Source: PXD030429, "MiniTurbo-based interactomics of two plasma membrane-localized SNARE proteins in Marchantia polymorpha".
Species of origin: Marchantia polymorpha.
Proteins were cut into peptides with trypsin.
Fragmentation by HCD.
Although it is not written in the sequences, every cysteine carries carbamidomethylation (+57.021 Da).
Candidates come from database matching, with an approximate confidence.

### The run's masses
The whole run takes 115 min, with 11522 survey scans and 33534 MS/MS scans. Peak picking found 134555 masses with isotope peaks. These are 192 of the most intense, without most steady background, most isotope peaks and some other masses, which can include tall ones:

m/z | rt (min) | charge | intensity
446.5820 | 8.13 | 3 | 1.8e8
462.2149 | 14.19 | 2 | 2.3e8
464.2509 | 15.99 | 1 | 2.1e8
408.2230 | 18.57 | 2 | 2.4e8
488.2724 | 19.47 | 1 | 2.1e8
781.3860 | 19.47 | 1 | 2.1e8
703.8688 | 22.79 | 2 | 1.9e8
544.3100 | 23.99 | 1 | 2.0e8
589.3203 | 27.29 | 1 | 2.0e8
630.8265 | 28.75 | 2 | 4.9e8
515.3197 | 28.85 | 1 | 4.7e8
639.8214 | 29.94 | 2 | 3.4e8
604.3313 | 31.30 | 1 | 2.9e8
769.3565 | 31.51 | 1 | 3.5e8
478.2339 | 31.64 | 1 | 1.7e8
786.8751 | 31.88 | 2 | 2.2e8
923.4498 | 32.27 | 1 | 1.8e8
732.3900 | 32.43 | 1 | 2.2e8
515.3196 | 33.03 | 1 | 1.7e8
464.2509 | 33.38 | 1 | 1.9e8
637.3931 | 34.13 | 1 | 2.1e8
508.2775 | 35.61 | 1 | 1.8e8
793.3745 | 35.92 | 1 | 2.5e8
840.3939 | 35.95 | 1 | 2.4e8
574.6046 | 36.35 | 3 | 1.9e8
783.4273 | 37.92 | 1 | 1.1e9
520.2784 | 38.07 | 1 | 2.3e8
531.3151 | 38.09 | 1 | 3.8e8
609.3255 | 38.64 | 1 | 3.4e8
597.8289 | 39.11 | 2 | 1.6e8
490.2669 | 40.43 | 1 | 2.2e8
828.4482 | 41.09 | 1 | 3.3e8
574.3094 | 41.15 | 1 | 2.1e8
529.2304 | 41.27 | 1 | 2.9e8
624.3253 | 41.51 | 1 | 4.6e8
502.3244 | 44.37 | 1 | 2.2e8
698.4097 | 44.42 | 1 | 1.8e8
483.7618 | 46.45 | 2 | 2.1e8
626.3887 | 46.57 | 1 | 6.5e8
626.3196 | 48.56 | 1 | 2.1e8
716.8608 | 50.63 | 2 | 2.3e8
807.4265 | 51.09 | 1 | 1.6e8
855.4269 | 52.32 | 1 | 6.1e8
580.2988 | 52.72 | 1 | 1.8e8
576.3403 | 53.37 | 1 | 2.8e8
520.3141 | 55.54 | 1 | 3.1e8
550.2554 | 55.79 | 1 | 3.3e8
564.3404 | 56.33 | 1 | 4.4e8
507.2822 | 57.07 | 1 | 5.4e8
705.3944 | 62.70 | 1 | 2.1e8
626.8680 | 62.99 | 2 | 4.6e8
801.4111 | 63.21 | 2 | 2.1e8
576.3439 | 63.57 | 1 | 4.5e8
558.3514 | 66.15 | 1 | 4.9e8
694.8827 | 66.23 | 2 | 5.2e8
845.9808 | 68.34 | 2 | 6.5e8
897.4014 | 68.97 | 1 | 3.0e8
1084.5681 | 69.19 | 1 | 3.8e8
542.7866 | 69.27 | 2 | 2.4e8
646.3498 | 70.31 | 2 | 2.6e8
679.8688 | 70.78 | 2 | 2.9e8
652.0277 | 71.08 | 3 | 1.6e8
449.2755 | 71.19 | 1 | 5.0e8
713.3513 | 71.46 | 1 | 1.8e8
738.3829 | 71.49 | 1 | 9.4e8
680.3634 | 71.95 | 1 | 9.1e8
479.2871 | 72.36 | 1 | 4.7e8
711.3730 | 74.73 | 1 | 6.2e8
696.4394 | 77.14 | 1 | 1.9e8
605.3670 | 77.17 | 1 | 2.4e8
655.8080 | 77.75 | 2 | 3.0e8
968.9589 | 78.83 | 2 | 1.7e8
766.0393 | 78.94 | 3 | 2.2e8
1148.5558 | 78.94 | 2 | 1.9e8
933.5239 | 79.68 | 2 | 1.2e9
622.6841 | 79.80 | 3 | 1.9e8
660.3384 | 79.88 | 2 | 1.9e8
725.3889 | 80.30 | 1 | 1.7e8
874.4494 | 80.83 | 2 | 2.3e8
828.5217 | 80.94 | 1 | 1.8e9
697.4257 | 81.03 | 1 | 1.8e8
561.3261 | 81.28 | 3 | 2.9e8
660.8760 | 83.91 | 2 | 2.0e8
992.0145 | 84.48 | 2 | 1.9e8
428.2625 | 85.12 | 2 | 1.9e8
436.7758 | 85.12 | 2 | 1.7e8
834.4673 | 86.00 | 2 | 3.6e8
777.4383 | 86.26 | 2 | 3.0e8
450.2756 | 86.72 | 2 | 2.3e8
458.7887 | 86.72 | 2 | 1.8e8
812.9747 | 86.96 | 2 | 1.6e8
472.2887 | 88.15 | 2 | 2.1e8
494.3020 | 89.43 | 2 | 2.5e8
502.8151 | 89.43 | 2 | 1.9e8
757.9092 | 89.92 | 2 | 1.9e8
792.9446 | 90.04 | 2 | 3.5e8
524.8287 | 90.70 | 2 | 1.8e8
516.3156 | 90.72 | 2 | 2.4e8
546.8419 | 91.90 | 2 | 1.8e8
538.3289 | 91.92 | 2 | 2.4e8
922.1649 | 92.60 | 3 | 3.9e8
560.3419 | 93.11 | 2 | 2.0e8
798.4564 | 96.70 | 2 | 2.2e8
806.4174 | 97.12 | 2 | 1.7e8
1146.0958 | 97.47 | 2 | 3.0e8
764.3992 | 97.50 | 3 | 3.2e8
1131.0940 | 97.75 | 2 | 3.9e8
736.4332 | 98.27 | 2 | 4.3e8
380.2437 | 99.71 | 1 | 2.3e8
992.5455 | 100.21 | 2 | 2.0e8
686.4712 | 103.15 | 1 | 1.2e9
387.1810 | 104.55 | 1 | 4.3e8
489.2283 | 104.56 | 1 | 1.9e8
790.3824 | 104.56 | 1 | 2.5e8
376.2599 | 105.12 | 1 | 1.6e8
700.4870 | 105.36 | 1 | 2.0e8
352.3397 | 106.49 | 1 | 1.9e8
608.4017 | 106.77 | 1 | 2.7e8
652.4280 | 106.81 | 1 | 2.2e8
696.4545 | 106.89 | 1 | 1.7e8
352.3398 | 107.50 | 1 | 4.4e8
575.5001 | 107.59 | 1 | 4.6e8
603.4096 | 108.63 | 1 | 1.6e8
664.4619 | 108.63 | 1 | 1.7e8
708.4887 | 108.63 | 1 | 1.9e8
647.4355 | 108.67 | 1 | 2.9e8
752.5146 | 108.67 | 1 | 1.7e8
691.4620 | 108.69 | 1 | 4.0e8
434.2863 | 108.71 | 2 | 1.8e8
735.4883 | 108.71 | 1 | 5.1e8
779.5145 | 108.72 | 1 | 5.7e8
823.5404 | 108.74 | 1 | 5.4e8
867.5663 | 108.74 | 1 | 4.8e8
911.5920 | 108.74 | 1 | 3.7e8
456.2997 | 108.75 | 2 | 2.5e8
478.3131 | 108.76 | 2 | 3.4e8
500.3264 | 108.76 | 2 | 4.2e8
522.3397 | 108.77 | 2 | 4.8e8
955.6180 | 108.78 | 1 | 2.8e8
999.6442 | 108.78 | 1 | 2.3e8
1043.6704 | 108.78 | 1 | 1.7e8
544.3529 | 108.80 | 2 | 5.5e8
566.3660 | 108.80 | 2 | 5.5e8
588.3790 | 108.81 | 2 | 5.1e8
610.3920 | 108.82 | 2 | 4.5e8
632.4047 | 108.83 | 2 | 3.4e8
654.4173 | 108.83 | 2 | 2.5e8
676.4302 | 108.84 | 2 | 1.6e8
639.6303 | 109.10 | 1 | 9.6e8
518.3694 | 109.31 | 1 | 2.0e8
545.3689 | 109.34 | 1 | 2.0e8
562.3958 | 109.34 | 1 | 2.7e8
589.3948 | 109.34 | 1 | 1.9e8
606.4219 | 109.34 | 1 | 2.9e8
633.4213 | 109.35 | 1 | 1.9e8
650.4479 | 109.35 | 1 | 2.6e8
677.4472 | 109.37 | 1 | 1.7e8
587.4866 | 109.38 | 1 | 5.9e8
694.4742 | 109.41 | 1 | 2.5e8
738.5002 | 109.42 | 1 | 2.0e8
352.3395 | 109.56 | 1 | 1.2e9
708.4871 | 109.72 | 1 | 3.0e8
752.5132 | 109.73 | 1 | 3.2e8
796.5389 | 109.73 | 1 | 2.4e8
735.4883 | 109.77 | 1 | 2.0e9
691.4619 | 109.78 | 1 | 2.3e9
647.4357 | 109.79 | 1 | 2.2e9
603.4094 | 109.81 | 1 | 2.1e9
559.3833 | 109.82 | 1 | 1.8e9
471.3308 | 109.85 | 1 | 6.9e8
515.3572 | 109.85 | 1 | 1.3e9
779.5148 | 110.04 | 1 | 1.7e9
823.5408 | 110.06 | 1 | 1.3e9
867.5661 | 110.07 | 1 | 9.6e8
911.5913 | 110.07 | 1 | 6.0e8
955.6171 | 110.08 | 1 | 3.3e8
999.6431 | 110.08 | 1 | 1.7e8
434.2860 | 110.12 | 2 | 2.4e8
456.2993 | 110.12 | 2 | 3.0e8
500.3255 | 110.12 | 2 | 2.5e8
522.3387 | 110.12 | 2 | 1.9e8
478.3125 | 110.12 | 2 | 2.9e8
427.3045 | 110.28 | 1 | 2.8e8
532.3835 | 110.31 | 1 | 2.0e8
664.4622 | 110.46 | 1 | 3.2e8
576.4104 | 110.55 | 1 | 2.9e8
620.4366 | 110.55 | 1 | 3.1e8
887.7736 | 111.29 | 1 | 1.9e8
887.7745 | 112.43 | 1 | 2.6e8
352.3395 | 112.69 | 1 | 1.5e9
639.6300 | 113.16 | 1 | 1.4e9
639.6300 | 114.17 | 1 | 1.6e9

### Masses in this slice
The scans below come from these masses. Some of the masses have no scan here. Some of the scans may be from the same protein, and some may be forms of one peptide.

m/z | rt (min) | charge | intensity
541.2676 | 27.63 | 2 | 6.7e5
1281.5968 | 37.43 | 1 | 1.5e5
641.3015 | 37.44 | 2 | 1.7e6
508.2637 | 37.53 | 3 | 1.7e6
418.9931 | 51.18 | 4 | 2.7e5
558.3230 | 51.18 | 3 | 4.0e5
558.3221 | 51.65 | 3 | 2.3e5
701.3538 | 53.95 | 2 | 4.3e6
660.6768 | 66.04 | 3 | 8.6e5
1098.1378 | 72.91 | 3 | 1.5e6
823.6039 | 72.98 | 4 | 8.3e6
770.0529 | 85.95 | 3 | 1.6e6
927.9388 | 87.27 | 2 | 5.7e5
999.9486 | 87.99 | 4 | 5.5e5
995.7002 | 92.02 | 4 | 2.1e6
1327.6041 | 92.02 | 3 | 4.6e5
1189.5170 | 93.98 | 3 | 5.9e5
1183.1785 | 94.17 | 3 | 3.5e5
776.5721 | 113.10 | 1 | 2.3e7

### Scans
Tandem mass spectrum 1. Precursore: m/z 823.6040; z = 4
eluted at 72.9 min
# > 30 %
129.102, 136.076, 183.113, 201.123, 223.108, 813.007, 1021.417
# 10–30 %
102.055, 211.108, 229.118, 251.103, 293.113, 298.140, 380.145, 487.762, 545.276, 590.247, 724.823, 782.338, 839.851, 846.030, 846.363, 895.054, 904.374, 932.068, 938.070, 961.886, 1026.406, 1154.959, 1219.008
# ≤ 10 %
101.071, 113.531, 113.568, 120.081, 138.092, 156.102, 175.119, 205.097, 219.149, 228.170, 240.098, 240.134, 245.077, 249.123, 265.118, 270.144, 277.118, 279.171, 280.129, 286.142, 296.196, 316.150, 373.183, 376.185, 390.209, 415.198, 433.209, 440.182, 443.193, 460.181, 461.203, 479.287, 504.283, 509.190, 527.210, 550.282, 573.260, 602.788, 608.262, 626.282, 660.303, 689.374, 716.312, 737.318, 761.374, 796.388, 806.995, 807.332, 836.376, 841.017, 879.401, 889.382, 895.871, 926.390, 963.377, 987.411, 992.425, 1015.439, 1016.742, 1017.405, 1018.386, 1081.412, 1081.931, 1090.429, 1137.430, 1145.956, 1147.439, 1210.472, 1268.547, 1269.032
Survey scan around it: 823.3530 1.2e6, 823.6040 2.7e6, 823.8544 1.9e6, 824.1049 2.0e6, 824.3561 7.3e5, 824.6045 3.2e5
Annotation: y1+ at 175.119; y3+ at 390.209; y5+ at 689.374; y7++ at 487.762; y8++ at 545.276; y9++ at 602.788; y10++ at 660.303; y11++ at 724.823; y12++ at 782.338; y13++ at 839.851; y14++ at 904.374; y15++ at 961.886; y16++ at 1026.406; y17++ at 1090.429; y18++ at 1154.959; y19++ at 1219.008; y19+++ at 813.007; y20++ at 1268.547; y20+++ at 846.030; y21+++ at 895.054; y22+++ at 938.070; y23+++ at 992.425; b2+ at 229.118; b3+ at 316.150; b5+ at 608.262; y3-NH3+ at 373.183; y11-NH3++ at 716.312; y16-H2O++ at 1017.405; y17-NH3++ at 1081.931; y18-H2O++ at 1145.956; b2-H2O+ at 211.108; b3-H2O+ at 298.140; b4-H2O+ at 461.203; b5-H2O+ at 590.247; b6-H2O+ at 737.318; b7-H2O+ at 836.376; a1+ at 102.055; a2+ at 201.123; int SY-CO at 223.108; int VK at 228.170; int ED at 245.077; int EF-CO at 249.123; int SY at 251.103; int YE-CO at 265.118; int EF at 277.118; int YE at 293.113; int EFV at 376.185; int SYE at 380.145; int YEF at 440.182; int EFVK at 504.283; immonium Q at 101.071; immonium F at 120.081; immonium Y at 136.076; y20+++ isotope at 846.363
What it could be:
- EVSYEFVKEQEDEDDEDDDREWISQR selected as M+1 (near certain)
From: Uncharacterized protein (AXG93_3253s1090, A0A176WQE4)

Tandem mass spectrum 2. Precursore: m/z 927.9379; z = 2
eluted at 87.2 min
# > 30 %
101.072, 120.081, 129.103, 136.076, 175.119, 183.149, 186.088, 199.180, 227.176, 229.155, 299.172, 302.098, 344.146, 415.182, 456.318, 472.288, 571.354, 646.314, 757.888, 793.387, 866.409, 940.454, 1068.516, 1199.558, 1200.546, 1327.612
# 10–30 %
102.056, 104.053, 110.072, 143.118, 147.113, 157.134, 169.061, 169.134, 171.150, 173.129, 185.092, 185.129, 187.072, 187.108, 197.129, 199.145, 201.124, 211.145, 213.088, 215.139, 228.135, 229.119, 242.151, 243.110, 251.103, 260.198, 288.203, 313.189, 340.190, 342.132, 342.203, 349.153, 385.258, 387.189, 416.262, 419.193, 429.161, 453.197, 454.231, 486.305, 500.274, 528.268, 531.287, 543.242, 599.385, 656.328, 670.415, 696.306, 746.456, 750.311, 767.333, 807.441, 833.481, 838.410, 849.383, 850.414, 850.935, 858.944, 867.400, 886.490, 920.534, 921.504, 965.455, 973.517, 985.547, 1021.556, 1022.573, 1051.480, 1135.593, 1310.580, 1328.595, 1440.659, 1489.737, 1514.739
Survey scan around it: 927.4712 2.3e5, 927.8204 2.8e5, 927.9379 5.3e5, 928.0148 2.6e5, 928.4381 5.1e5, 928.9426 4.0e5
Annotation: y1+ at 175.119; y2+ at 288.203; y3+ at 416.262; y4+ at 531.287; y5+ at 646.314; y6+ at 793.387; y7+ at 940.454; y8+ at 1068.516; y9+ at 1199.558; y10+ at 1327.612; b2+ at 229.119; b3+ at 344.146; b4+ at 415.182; b5+ at 528.268; b6+ at 656.328; y8-NH3+ at 1051.480; y10-NH3+ at 1310.580; a2+ at 201.124; a4+ at 387.189; a5+ at 500.274; int DDA at 302.098; int ALQ at 313.189; immonium Q at 101.072; immonium M at 104.053; immonium F at 120.081
What it could be:
- IDDALQMQFFDDQLR (near certain)
From: Uncharacterized protein (AXG93_3253s1090, A0A176WQE4)

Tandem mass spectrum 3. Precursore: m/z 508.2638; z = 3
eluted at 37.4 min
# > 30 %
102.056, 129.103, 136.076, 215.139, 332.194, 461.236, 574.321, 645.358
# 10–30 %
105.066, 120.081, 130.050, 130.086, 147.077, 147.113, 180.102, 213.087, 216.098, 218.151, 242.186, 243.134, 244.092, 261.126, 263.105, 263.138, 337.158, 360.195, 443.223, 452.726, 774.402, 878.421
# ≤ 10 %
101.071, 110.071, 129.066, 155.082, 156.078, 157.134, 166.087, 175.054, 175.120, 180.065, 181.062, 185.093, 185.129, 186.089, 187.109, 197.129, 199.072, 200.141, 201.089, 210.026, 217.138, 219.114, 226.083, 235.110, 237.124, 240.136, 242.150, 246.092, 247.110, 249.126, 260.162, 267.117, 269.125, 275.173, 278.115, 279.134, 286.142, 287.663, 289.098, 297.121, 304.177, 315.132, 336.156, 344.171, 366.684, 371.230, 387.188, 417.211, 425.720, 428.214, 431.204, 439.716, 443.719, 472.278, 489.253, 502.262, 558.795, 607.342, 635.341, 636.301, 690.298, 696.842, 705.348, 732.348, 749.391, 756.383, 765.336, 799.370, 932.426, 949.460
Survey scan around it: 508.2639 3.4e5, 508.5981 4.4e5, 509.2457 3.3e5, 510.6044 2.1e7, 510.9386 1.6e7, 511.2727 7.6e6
Annotation: y1+ at 147.113; y2+ at 218.151; y3+ at 275.173; y4+ at 332.194; y5+ at 461.236; y6+ at 574.321; y6++ at 287.663; y7+ at 645.358; y8+ at 774.402; y13++ at 705.348; b2+ at 242.186; b3+ at 371.230; b4+ at 472.278; b5+ at 635.341; b6+ at 749.391; b7+ at 878.421; b7++ at 439.716; b8+ at 949.460; y1-H2O+ at 129.103; y1-NH3+ at 130.086; y2-H2O+ at 200.141; y5-H2O+ at 443.223; y8-H2O+ at 756.383; y13-NH3++ at 696.842; b6-NH3++ at 366.684; b7-NH3++ at 431.204; a5+ at 607.342; prec-H2O+++ at 502.262; int GA-CO at 101.071; int GA at 129.066; int AL-CO at 157.134; int AL at 185.129; int GGA at 186.089; int EA at 201.089; int LE-CO at 215.139; int NE-CO at 216.098; int NE-H2O at 226.083; int LE at 243.134; int NE at 244.092; int YN at 278.115; int NEA-H2O at 297.121; int NEA at 315.132; int NEAL at 428.214; immonium E at 102.056; immonium Y at 136.076
What it could be:
- LKETYNEALEGGAK (near certain)
From: Uncharacterized protein (AXG93_3253s1090, A0A176WQE4)

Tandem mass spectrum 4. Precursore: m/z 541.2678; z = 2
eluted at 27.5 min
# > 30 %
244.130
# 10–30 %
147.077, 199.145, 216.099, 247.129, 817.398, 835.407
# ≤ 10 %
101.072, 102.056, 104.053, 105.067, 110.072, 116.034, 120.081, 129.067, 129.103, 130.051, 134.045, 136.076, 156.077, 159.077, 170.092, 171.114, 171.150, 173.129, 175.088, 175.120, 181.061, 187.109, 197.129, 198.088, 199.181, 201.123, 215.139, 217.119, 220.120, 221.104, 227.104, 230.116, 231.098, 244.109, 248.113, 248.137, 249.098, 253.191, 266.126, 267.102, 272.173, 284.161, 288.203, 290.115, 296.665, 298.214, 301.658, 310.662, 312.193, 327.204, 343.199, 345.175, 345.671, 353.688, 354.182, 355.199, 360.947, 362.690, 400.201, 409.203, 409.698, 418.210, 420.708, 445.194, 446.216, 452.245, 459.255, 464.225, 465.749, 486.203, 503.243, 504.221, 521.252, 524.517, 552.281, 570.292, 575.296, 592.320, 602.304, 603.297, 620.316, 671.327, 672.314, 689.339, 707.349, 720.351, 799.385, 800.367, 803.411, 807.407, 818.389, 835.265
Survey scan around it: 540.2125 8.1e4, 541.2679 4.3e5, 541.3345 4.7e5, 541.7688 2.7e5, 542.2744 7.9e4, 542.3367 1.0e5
Annotation: y1+ at 134.045; y2+ at 247.129; b2+ at 266.126; b4+ at 464.225; b5+ at 521.252; b6+ at 620.316; b6++ at 310.662; b7+ at 707.349; b7++ at 354.182; b8+ at 835.407; b8++ at 418.210; y1-H2O+ at 116.034; y4-NH3+ at 445.194; y8-NH3+ at 799.385; b2-H2O+ at 248.113; b2-NH3+ at 249.098; b4-H2O+ at 446.216; b5-H2O+ at 503.243; b5-NH3+ at 504.221; b6-H2O+ at 602.304; b6-NH3+ at 603.297; b6-H2O++ at 301.658; b7-H2O+ at 689.339; b7-H2O++ at 345.175; b8-H2O+ at 817.398; b8-NH3+ at 818.389; b8-H2O++ at 409.203; b8-NH3++ at 409.698; b9-H2O++ at 465.749; a1+ at 101.072; a6+ at 592.320; int GVS at 244.130; int PTGV at 355.199; int PTGVSQ at 570.292; immonium H at 110.072
What it could be:
- QHPTGVSQLD (near certain)
From: Uncharacterized protein (AXG93_3253s1090, A0A176WQE4)

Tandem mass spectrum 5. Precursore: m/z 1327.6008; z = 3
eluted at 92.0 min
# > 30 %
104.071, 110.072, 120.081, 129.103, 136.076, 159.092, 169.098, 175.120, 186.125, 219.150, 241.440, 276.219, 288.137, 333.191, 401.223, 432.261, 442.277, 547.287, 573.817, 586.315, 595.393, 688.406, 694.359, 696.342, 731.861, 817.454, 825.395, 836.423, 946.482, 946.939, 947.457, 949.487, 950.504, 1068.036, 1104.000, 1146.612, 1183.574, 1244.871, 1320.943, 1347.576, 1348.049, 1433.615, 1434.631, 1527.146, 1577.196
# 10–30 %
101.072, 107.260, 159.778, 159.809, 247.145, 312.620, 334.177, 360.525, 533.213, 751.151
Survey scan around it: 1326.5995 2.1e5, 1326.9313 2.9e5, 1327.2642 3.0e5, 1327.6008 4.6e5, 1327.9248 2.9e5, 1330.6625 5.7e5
Annotation: y1+ at 175.120; y3+ at 333.191; y6+ at 688.406; y7+ at 817.454; y8+ at 946.482; y10+ at 1146.612; y10++ at 573.817; y19++ at 1104.000; y24++ at 1347.576; y26++ at 1433.615; y28++ at 1577.196; b2+ at 247.145; b4+ at 432.261; b5+ at 547.287; b6+ at 694.359; b7+ at 825.395; b10+ at 1183.574; a2+ at 219.150; prec-NH3+++ at 1320.943; int GK at 186.125; int TW at 288.137; immonium Q at 101.072; immonium F at 120.081; immonium W at 159.092
What it could be:
- VFGKDFMTWATGEDADESVWEDAEDSLEEQKVASR selected as M+3 (very likely)
From: Uncharacterized protein (AXG93_3253s1090, A0A176WQE4)

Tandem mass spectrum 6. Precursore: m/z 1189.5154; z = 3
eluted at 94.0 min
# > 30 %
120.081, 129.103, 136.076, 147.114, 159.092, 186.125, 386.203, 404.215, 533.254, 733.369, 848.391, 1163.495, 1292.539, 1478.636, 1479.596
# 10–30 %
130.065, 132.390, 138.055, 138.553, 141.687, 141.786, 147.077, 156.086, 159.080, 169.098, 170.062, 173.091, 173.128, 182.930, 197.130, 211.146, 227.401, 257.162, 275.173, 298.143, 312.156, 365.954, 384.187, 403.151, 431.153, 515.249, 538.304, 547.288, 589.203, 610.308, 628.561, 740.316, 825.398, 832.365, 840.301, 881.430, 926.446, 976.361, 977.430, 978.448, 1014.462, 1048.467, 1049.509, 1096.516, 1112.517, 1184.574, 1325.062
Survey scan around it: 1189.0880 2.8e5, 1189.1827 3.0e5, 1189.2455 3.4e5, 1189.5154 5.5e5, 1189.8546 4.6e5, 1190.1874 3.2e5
Annotation: y1+ at 147.114; y2+ at 275.173; y3+ at 404.215; y4+ at 533.254; y6+ at 733.369; y7+ at 848.391; y8+ at 977.430; y9+ at 1048.467; y10+ at 1163.495; y11+ at 1292.539; y12+ at 1478.636; b5+ at 547.288; b7+ at 825.398; b8+ at 926.446; b9+ at 1112.517; y1-H2O+ at 129.103; y2-H2O+ at 257.162; y3-H2O+ at 386.203; y4-H2O+ at 515.249; int AT at 173.091; int GK at 186.125; int WED at 431.153; immonium F at 120.081; immonium W at 159.092
What it could be:
- VFGKDFMTWATGEDADESVWEDAEDSLEEQK selected as M+2 (near certain)
From: Uncharacterized protein (AXG93_3253s1090, A0A176WQE4)

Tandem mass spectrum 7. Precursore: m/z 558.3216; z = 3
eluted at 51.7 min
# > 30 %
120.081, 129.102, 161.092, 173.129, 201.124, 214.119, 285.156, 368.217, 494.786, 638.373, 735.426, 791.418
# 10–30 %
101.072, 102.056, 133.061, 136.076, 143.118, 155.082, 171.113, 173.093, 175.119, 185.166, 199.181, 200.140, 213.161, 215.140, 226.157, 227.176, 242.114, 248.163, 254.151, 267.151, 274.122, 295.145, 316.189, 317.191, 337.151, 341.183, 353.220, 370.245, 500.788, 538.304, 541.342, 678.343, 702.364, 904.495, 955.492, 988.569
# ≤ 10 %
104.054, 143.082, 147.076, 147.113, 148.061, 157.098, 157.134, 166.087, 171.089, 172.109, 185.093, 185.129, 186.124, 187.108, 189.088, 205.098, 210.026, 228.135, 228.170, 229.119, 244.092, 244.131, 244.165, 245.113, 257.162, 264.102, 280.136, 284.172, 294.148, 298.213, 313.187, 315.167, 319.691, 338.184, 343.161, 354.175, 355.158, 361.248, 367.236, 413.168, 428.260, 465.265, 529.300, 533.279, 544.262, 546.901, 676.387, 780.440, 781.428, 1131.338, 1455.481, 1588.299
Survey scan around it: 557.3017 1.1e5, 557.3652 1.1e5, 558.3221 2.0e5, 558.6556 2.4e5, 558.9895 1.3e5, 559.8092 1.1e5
Annotation: y1+ at 175.119; y5+ at 638.373; y5++ at 319.691; y6+ at 735.426; y6++ at 368.217; y9+ at 988.569; y9++ at 494.786; y10++ at 538.304; y15++ at 780.440; b2+ at 171.113; b3+ at 285.156; y10-H2O++ at 529.300; a2+ at 143.118; a3+ at 257.162; int SPG at 242.114; int PGV at 254.151; int NLS at 315.167; int SPGV at 341.183
What it could be:
- LGNLSLSPGVPPTHKR (near certain)
From: Uncharacterized protein (AXG93_3253s1090, A0A176WQE4)

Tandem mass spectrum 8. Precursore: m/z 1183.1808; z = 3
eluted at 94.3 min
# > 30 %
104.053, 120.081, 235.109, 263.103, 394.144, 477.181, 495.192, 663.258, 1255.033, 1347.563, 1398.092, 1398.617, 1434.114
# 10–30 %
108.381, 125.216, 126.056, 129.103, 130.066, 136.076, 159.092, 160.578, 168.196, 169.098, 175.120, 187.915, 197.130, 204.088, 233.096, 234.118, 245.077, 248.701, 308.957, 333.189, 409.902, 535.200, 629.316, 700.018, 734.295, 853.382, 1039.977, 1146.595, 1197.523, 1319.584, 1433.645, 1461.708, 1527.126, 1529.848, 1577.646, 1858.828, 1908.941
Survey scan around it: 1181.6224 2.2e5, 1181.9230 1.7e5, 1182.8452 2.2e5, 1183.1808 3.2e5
Annotation: y1+ at 175.120; y3+ at 333.189; y10+ at 1146.595; y13+ at 1461.708; y15++ at 853.382; y24++ at 1347.563; y25++ at 1398.092; y26++ at 1433.645; b2+ at 263.103; b3+ at 394.144; b4+ at 495.192; b4-H2O+ at 477.181; b5-H2O+ at 663.258; b6-H2O+ at 734.295; a2+ at 235.109; int MT at 233.096; int ED at 245.077; immonium M at 104.053; immonium F at 120.081; immonium W at 159.092
What it could be:
- DFMTWATGEDADESVWEDAEDSLEEQKVASR selected as M+1 (likely)
- DFMTWATGEDADESVWEDAEDSLEEQ[Deamidated]KVASR (long shot)
From: Uncharacterized protein (AXG93_3253s1090, A0A176WQE4)

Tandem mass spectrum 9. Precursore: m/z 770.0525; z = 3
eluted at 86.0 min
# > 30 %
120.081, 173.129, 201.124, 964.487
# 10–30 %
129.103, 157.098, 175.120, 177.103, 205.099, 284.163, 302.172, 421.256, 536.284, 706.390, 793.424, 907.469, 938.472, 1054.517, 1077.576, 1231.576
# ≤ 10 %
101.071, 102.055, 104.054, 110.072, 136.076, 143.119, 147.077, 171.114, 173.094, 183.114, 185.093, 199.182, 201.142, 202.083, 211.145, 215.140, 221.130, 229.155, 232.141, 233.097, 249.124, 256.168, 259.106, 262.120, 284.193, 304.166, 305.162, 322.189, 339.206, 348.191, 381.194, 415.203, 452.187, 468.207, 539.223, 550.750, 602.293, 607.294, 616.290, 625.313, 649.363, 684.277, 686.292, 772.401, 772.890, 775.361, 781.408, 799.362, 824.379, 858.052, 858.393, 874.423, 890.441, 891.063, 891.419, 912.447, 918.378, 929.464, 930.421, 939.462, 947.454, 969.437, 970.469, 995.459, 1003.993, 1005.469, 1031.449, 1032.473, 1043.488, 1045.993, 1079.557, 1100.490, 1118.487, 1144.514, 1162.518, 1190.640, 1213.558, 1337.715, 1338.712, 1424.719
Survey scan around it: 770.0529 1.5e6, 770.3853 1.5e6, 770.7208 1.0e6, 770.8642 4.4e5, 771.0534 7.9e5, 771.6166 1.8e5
Annotation: y1+ at 175.120; y2+ at 322.189; y3+ at 421.256; y4+ at 536.284; y5+ at 649.363; y6+ at 706.390; y7+ at 793.424; y8+ at 907.469; y9+ at 964.487; y10+ at 1077.576; y11+ at 1190.640; y12+ at 1337.715; y14++ at 781.408; y18++ at 938.472; y19++ at 1003.993; y20++ at 1054.517; b2+ at 201.124; b3+ at 302.172; b11+ at 1118.487; b12+ at 1231.576; b12++ at 616.290; y2-NH3+ at 305.162; y8-NH3+ at 890.441; y9-NH3+ at 947.454; y14-H2O++ at 772.401; y14-NH3++ at 772.890; y18-H2O++ at 929.464; y20-NH3++ at 1045.993; b2-H2O+ at 183.114; b3-H2O+ at 284.163; b4-H2O+ at 415.203; b11-H2O+ at 1100.490; b11-H2O++ at 550.750; b12-H2O+ at 1213.558; b12-H2O++ at 607.294; a2+ at 173.129; int IG-CO at 143.119; int IG at 171.114; int NS at 202.083; int TM-CO at 205.099; int LT at 215.140; int TM at 233.097; int GNS at 259.106; int SFL at 348.191; immonium E at 102.055; immonium M at 104.054; immonium H at 110.072; immonium F at 120.081; y12+ isotope at 1338.712
What it could be:
- SLTMGAGEHSFLIGNSGIDVFR (near certain)
From: Uncharacterized protein (AXG93_3253s1090, A0A176WQE4)

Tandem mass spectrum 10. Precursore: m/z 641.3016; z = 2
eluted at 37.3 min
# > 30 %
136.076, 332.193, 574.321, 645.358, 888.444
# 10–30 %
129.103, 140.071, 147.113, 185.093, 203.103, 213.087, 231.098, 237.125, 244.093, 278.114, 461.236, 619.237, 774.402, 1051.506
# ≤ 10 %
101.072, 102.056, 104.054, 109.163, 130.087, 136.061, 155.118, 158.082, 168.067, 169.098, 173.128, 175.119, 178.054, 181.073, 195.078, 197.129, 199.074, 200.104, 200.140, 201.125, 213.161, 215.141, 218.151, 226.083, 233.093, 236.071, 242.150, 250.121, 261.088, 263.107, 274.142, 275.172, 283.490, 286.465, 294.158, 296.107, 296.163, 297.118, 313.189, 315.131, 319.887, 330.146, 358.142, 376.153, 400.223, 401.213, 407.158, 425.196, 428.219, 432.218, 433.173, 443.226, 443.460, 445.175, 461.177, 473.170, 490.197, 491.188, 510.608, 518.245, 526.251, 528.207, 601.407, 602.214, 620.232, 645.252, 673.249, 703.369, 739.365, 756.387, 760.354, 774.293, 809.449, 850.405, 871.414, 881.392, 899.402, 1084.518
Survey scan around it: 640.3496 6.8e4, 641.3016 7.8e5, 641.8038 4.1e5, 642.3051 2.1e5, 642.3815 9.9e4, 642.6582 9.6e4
Against scan 3, this peptide measures about 241.18 Da lighter. The peaks in common include that scan's y1+, y2+, y3+, y4+, y5+, y6+, y7+ and y8+. Moved by the same mass: scan 3's b4+ to 231.098 (b2+ here).
Annotation: y1+ at 147.113; y2+ at 218.151; y3+ at 275.172; y4+ at 332.193; y5+ at 461.236; y6+ at 574.321; y7+ at 645.358; y8+ at 774.402; y9+ at 888.444; y10+ at 1051.506; b2+ at 231.098; y1-H2O+ at 129.103; y1-NH3+ at 130.087; y2-H2O+ at 200.140; y2-NH3+ at 201.125; y5-H2O+ at 443.226; y8-H2O+ at 756.387; y9-NH3+ at 871.414; b2-H2O+ at 213.087; b3-H2O+ at 376.153; b4-H2O+ at 490.197; b5-H2O+ at 619.237; a1+ at 102.056; a2+ at 203.103; int NE-H2O at 226.083; int NE at 244.093; int YN-CO at 250.121; int YN at 278.114; int NEA-H2O at 297.118; int NEA at 315.131; int YNE at 407.158; immonium Y at 136.076
What it could be:
- ETYNEALEGGAK (near certain)
From: Uncharacterized protein (AXG93_3253s1090, A0A176WQE4)

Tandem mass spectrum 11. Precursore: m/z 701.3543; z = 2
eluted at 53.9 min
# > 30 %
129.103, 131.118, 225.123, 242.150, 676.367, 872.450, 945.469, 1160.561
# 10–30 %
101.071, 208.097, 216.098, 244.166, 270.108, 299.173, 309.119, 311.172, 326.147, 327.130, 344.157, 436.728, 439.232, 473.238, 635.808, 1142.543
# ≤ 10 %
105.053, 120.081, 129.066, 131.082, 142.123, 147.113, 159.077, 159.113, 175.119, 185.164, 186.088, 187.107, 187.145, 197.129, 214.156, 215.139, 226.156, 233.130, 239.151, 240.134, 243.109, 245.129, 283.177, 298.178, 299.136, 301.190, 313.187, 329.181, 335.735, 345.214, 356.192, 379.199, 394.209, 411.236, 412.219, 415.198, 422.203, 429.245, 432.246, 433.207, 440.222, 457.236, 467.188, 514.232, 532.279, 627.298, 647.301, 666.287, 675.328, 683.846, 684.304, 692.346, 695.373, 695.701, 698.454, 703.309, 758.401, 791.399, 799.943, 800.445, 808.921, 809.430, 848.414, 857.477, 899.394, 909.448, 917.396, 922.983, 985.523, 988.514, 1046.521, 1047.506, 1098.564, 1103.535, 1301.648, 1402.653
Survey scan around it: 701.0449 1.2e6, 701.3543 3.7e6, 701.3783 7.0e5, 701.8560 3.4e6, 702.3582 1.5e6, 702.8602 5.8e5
Annotation: y1+ at 147.113; y2+ at 244.166; y3+ at 345.214; y4+ at 432.246; y6+ at 676.367; y7+ at 791.399; y8+ at 848.414; y9+ at 945.469; y9++ at 473.238; y10+ at 1046.521; y11+ at 1103.535; y12+ at 1160.561; b2+ at 242.150; b3+ at 299.173; b4+ at 356.192; b5+ at 457.236; y1-H2O+ at 129.103; y2-H2O+ at 226.156; y12-H2O+ at 1142.543; y13-H2O++ at 635.808; b2-NH3+ at 225.123; b5-H2O+ at 439.232; a2+ at 214.156; a5+ at 429.245; prec-H2O++ at 692.346; int GT-CO at 131.082; int GT at 159.077; int QG at 186.088; int GGT at 216.098; int QGG at 243.109; int PF at 245.129; int PGD at 270.108; int QGGT at 344.157; int PFST at 433.207; int PGDPF at 514.232; immonium Q at 101.071; immonium F at 120.081
What it could be:
- LQGGTPGDPFSTPK (near certain)
From: Uncharacterized protein (AXG93_3253s1090, A0A176WQE4)

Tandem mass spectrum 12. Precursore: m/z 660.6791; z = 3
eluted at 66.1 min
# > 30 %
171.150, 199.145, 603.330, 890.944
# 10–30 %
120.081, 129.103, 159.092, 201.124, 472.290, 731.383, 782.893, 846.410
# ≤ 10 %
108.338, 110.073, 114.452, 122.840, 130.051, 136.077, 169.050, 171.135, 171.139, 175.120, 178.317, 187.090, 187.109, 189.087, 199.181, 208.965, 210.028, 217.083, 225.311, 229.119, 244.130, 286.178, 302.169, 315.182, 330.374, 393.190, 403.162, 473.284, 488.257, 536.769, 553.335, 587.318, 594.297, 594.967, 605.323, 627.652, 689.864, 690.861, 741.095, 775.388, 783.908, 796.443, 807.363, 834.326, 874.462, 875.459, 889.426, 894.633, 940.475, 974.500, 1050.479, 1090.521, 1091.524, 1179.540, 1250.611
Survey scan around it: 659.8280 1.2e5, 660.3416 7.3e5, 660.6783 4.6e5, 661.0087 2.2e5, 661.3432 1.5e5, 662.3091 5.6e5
Annotation: y1+ at 175.120; y3+ at 393.190; y5+ at 603.330; y5++ at 302.169; y7+ at 731.383; y8+ at 846.410; y9+ at 974.500; y11+ at 1250.611; y12++ at 689.864; y13++ at 782.893; y15++ at 890.944; y15+++ at 594.297; y16++ at 940.475; b2+ at 199.145; b3+ at 286.178; y4-H2O+ at 488.257; a2+ at 171.150; int VS at 187.109; int SE-CO at 189.087; int IS at 201.124; int SE at 217.083; int KD at 244.130; int WK at 315.182; int SEW at 403.162; immonium F at 120.081; immonium W at 159.092
What it could be:
- VVSEWKFEKDGAPISMR selected as M+1 (very likely)
From: Uncharacterized protein (AXG93_3253s1090, A0A176WQE4)

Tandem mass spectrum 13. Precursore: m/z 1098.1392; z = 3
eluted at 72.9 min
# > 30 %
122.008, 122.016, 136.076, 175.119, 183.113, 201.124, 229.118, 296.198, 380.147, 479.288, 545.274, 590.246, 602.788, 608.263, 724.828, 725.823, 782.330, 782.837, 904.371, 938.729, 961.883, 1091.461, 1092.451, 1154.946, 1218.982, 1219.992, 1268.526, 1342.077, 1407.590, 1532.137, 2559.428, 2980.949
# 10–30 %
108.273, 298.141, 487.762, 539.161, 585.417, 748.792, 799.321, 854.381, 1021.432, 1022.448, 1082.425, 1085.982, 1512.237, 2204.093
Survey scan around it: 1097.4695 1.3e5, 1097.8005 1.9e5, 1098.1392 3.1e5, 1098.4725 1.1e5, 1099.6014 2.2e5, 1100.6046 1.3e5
Annotation: y1+ at 175.119; y7++ at 487.762; y8++ at 545.274; y9++ at 602.788; y11++ at 724.828; y12++ at 782.330; y14++ at 904.371; y15++ at 961.883; y18++ at 1154.946; y19++ at 1218.982; y20++ at 1268.526; y21++ at 1342.077; y24+++ at 1021.432; b2+ at 229.118; b5+ at 608.263; b7+ at 854.381; b3-H2O+ at 298.141; b5-H2O+ at 590.246; a2+ at 201.124; prec-H2O+++ at 1091.461; int SYE at 380.147; immonium Y at 136.076; y12++ isotope at 782.837
What it could be:
- EVSYEFVKEQEDEDDEDDDREWISQR selected as M+2 (near certain)
From: Uncharacterized protein (AXG93_3253s1090, A0A176WQE4)

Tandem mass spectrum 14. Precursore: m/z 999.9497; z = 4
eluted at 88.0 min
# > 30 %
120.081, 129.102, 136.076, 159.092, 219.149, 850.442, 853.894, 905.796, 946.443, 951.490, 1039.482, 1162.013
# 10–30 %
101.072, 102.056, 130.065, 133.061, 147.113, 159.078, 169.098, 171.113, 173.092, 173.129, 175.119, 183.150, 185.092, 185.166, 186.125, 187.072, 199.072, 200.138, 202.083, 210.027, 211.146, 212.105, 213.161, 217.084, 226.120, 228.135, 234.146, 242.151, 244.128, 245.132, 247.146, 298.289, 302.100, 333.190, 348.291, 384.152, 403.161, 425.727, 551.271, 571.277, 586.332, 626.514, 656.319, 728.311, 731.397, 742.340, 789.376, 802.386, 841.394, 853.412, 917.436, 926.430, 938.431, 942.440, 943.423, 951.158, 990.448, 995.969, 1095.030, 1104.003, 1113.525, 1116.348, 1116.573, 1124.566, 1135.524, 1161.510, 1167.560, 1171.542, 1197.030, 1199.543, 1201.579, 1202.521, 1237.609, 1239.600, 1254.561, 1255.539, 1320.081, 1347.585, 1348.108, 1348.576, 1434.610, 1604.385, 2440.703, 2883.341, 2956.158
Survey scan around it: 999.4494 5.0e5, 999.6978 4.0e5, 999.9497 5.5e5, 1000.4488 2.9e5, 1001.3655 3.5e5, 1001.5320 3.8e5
Annotation: y1+ at 175.119; y3+ at 333.190; y15++ at 853.412; y16++ at 946.443; y17++ at 995.969; y18++ at 1039.482; y19++ at 1104.003; y20++ at 1161.510; y21++ at 1197.030; y22++ at 1254.561; y24++ at 1347.585; b2+ at 247.146; b7+ at 841.394; b8+ at 942.440; b10+ at 1199.543; a2+ at 219.149; int GED at 302.100; immonium Q at 101.072; immonium E at 102.056; immonium F at 120.081; immonium W at 159.092; y20++ isotope at 1162.013
What it could be:
- VFGKDFM[Oxidation]TWATGEDADESVWEDAEDSLEEQKVASR selected as M+3 (very likely)
From: Uncharacterized protein (AXG93_3253s1090, A0A176WQE4)

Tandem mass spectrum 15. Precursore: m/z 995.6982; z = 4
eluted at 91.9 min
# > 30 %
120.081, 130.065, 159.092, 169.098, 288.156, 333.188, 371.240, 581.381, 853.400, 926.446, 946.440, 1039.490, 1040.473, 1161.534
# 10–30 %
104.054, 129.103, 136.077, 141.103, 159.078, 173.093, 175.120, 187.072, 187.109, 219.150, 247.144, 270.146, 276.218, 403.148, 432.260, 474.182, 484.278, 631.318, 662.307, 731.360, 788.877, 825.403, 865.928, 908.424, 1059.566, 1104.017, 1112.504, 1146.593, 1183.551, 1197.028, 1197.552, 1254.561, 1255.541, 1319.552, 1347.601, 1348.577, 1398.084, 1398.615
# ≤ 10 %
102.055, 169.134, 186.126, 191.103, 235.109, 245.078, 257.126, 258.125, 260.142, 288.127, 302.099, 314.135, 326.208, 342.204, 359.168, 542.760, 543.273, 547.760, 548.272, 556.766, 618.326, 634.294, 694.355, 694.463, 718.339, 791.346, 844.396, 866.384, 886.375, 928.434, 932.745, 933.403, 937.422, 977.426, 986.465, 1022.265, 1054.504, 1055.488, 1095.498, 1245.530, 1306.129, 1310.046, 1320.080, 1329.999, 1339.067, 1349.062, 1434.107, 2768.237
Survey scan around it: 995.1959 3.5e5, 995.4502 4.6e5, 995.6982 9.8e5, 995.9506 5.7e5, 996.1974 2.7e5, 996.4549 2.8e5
Annotation: y1+ at 175.120; y3+ at 333.188; y9+ at 1059.566; y10+ at 1146.593; y11++ at 631.318; y13++ at 731.360; y14++ at 788.877; y15++ at 853.400; y16++ at 946.440; y18++ at 1039.490; y19++ at 1104.017; y20++ at 1161.534; y21++ at 1197.028; y22++ at 1254.561; y24++ at 1347.601; y25++ at 1398.084; y29+++ at 1095.498; b2+ at 247.144; b4+ at 432.260; b6+ at 694.355; b7+ at 825.403; b8+ at 926.446; b9+ at 1112.504; b9++ at 556.766; b10+ at 1183.551; b16++ at 886.375; y15-H2O++ at 844.396; y16-H2O++ at 937.422; y22-H2O++ at 1245.530; y23-H2O++ at 1310.046; y24-NH3++ at 1339.067; b8-H2O+ at 908.424; b9-H2O++ at 547.760; b11-NH3++ at 634.294; b12-H2O++ at 662.307; a2+ at 219.150; int TG at 159.078; int SV-H2O at 169.098; int AT at 173.093; int GE at 187.072; int SV at 187.109; int ED at 245.078; int WA at 258.125; int GED at 302.099; int TGED at 403.148; immonium E at 102.055; immonium M at 104.054; immonium F at 120.081; immonium W at 159.092
What it could be:
- VFGKDFMTWATGEDADESVWEDAEDSLEEQKVASR selected as M+2 (near certain)
From: Uncharacterized protein (AXG93_3253s1090, A0A176WQE4)

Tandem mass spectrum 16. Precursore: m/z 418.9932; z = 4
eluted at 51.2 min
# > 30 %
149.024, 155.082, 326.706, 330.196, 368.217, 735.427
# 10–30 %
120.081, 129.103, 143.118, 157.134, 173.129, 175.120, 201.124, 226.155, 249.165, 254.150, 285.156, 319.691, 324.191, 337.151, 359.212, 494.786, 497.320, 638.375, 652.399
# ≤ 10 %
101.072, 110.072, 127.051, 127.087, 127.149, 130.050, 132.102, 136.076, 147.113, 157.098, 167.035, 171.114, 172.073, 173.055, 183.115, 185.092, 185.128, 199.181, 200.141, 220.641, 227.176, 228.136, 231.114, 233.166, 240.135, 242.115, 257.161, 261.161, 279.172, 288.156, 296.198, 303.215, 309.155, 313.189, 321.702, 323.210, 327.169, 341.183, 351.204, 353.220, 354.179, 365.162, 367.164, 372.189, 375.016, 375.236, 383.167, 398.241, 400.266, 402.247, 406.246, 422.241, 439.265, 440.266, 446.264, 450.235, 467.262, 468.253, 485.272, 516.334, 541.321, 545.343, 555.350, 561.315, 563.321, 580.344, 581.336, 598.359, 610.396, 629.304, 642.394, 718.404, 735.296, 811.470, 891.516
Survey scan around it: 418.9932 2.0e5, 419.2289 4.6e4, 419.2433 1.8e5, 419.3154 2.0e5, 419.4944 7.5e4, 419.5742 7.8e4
Same neutral mass as scan 7, in a different charge state and at about the same time. Shared peaks include that scan's b2+, b3+, y1+, y5+, y5++, y6+, y6++ and y9++.
Annotation: y1+ at 175.120; y2+ at 303.215; y3++ at 220.641; y4+ at 541.321; y5+ at 638.375; y5++ at 319.691; y6+ at 735.427; y6++ at 368.217; y8+ at 891.516; y8++ at 446.264; y9++ at 494.786; y9+++ at 330.196; b2+ at 171.114; b3+ at 285.156; b4+ at 398.241; b5+ at 485.272; b6+ at 598.359; y6-NH3+ at 718.404; b5-H2O+ at 467.262; b6-H2O+ at 580.344; b6-NH3+ at 581.336; a2+ at 143.118; a3+ at 257.161; int SPG at 242.115; int PGV at 254.150; int SLS at 288.156; int SPGV at 341.183; int PGVP at 351.204; int GNLS at 372.189; int PPTHK at 561.315; immonium H at 110.072
What it could be:
- LGNLSLSPGVPPTHKR (near certain)
From: Uncharacterized protein (AXG93_3253s1090, A0A176WQE4)

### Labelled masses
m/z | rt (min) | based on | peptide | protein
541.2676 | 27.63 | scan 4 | QHPTGVSQLD | Uncharacterized protein (A0A176WQE4)
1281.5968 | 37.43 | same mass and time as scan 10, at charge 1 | ETYNEALEGGAK | Uncharacterized protein (A0A176WQE4)
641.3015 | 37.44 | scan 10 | ETYNEALEGGAK | Uncharacterized protein (A0A176WQE4)
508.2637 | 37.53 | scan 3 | LKETYNEALEGGAK | Uncharacterized protein (A0A176WQE4)
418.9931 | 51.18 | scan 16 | LGNLSLSPGVPPTHKR | Uncharacterized protein (A0A176WQE4)
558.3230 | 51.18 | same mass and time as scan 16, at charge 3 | LGNLSLSPGVPPTHKR | Uncharacterized protein (A0A176WQE4)
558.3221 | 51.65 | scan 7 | LGNLSLSPGVPPTHKR | Uncharacterized protein (A0A176WQE4)
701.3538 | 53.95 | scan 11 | LQGGTPGDPFSTPK | Uncharacterized protein (A0A176WQE4)
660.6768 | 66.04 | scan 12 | VVSEWKFEKDGAPISMR selected as M+1 | Uncharacterized protein (A0A176WQE4)
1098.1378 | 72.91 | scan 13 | EVSYEFVKEQEDEDDEDDDREWISQR selected as M+2 | Uncharacterized protein (A0A176WQE4)
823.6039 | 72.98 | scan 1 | EVSYEFVKEQEDEDDEDDDREWISQR selected as M+1 | Uncharacterized protein (A0A176WQE4)
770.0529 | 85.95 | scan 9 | SLTMGAGEHSFLIGNSGIDVFR | Uncharacterized protein (A0A176WQE4)
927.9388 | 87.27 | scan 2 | IDDALQMQFFDDQLR | Uncharacterized protein (A0A176WQE4)
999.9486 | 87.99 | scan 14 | VFGKDFM[Oxidation]TWATGEDADESVWEDAEDSLEEQKVASR selected as M+3 | Uncharacterized protein (A0A176WQE4)
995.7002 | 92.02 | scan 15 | VFGKDFMTWATGEDADESVWEDAEDSLEEQKVASR selected as M+2 | Uncharacterized protein (A0A176WQE4)
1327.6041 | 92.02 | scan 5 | VFGKDFMTWATGEDADESVWEDAEDSLEEQKVASR selected as M+3 | Uncharacterized protein (A0A176WQE4)
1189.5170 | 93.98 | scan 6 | VFGKDFMTWATGEDADESVWEDAEDSLEEQK selected as M+2 | Uncharacterized protein (A0A176WQE4)
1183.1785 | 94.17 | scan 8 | DFMTWATGEDADESVWEDAEDSLEEQKVASR selected as M+1 (uncertain) | Uncharacterized protein (A0A176WQE4)
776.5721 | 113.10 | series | likely an ethoxylated polymer, one of a series 44.026 Da apart in neutral mass | -

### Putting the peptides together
- Scans 1, 2, 3, 4, 5, 6, 7, 8, 9, 10, 11, 12, 13, 14, 15 and 16: 12 peptides of Uncharacterized protein (AXG93_3253s1090, A0A176WQE4). These scans cover residues 63-78, 100-125, 146-160, 207-241, 243-278, 293-306, 328-337 and 343-359 of its 623 residues.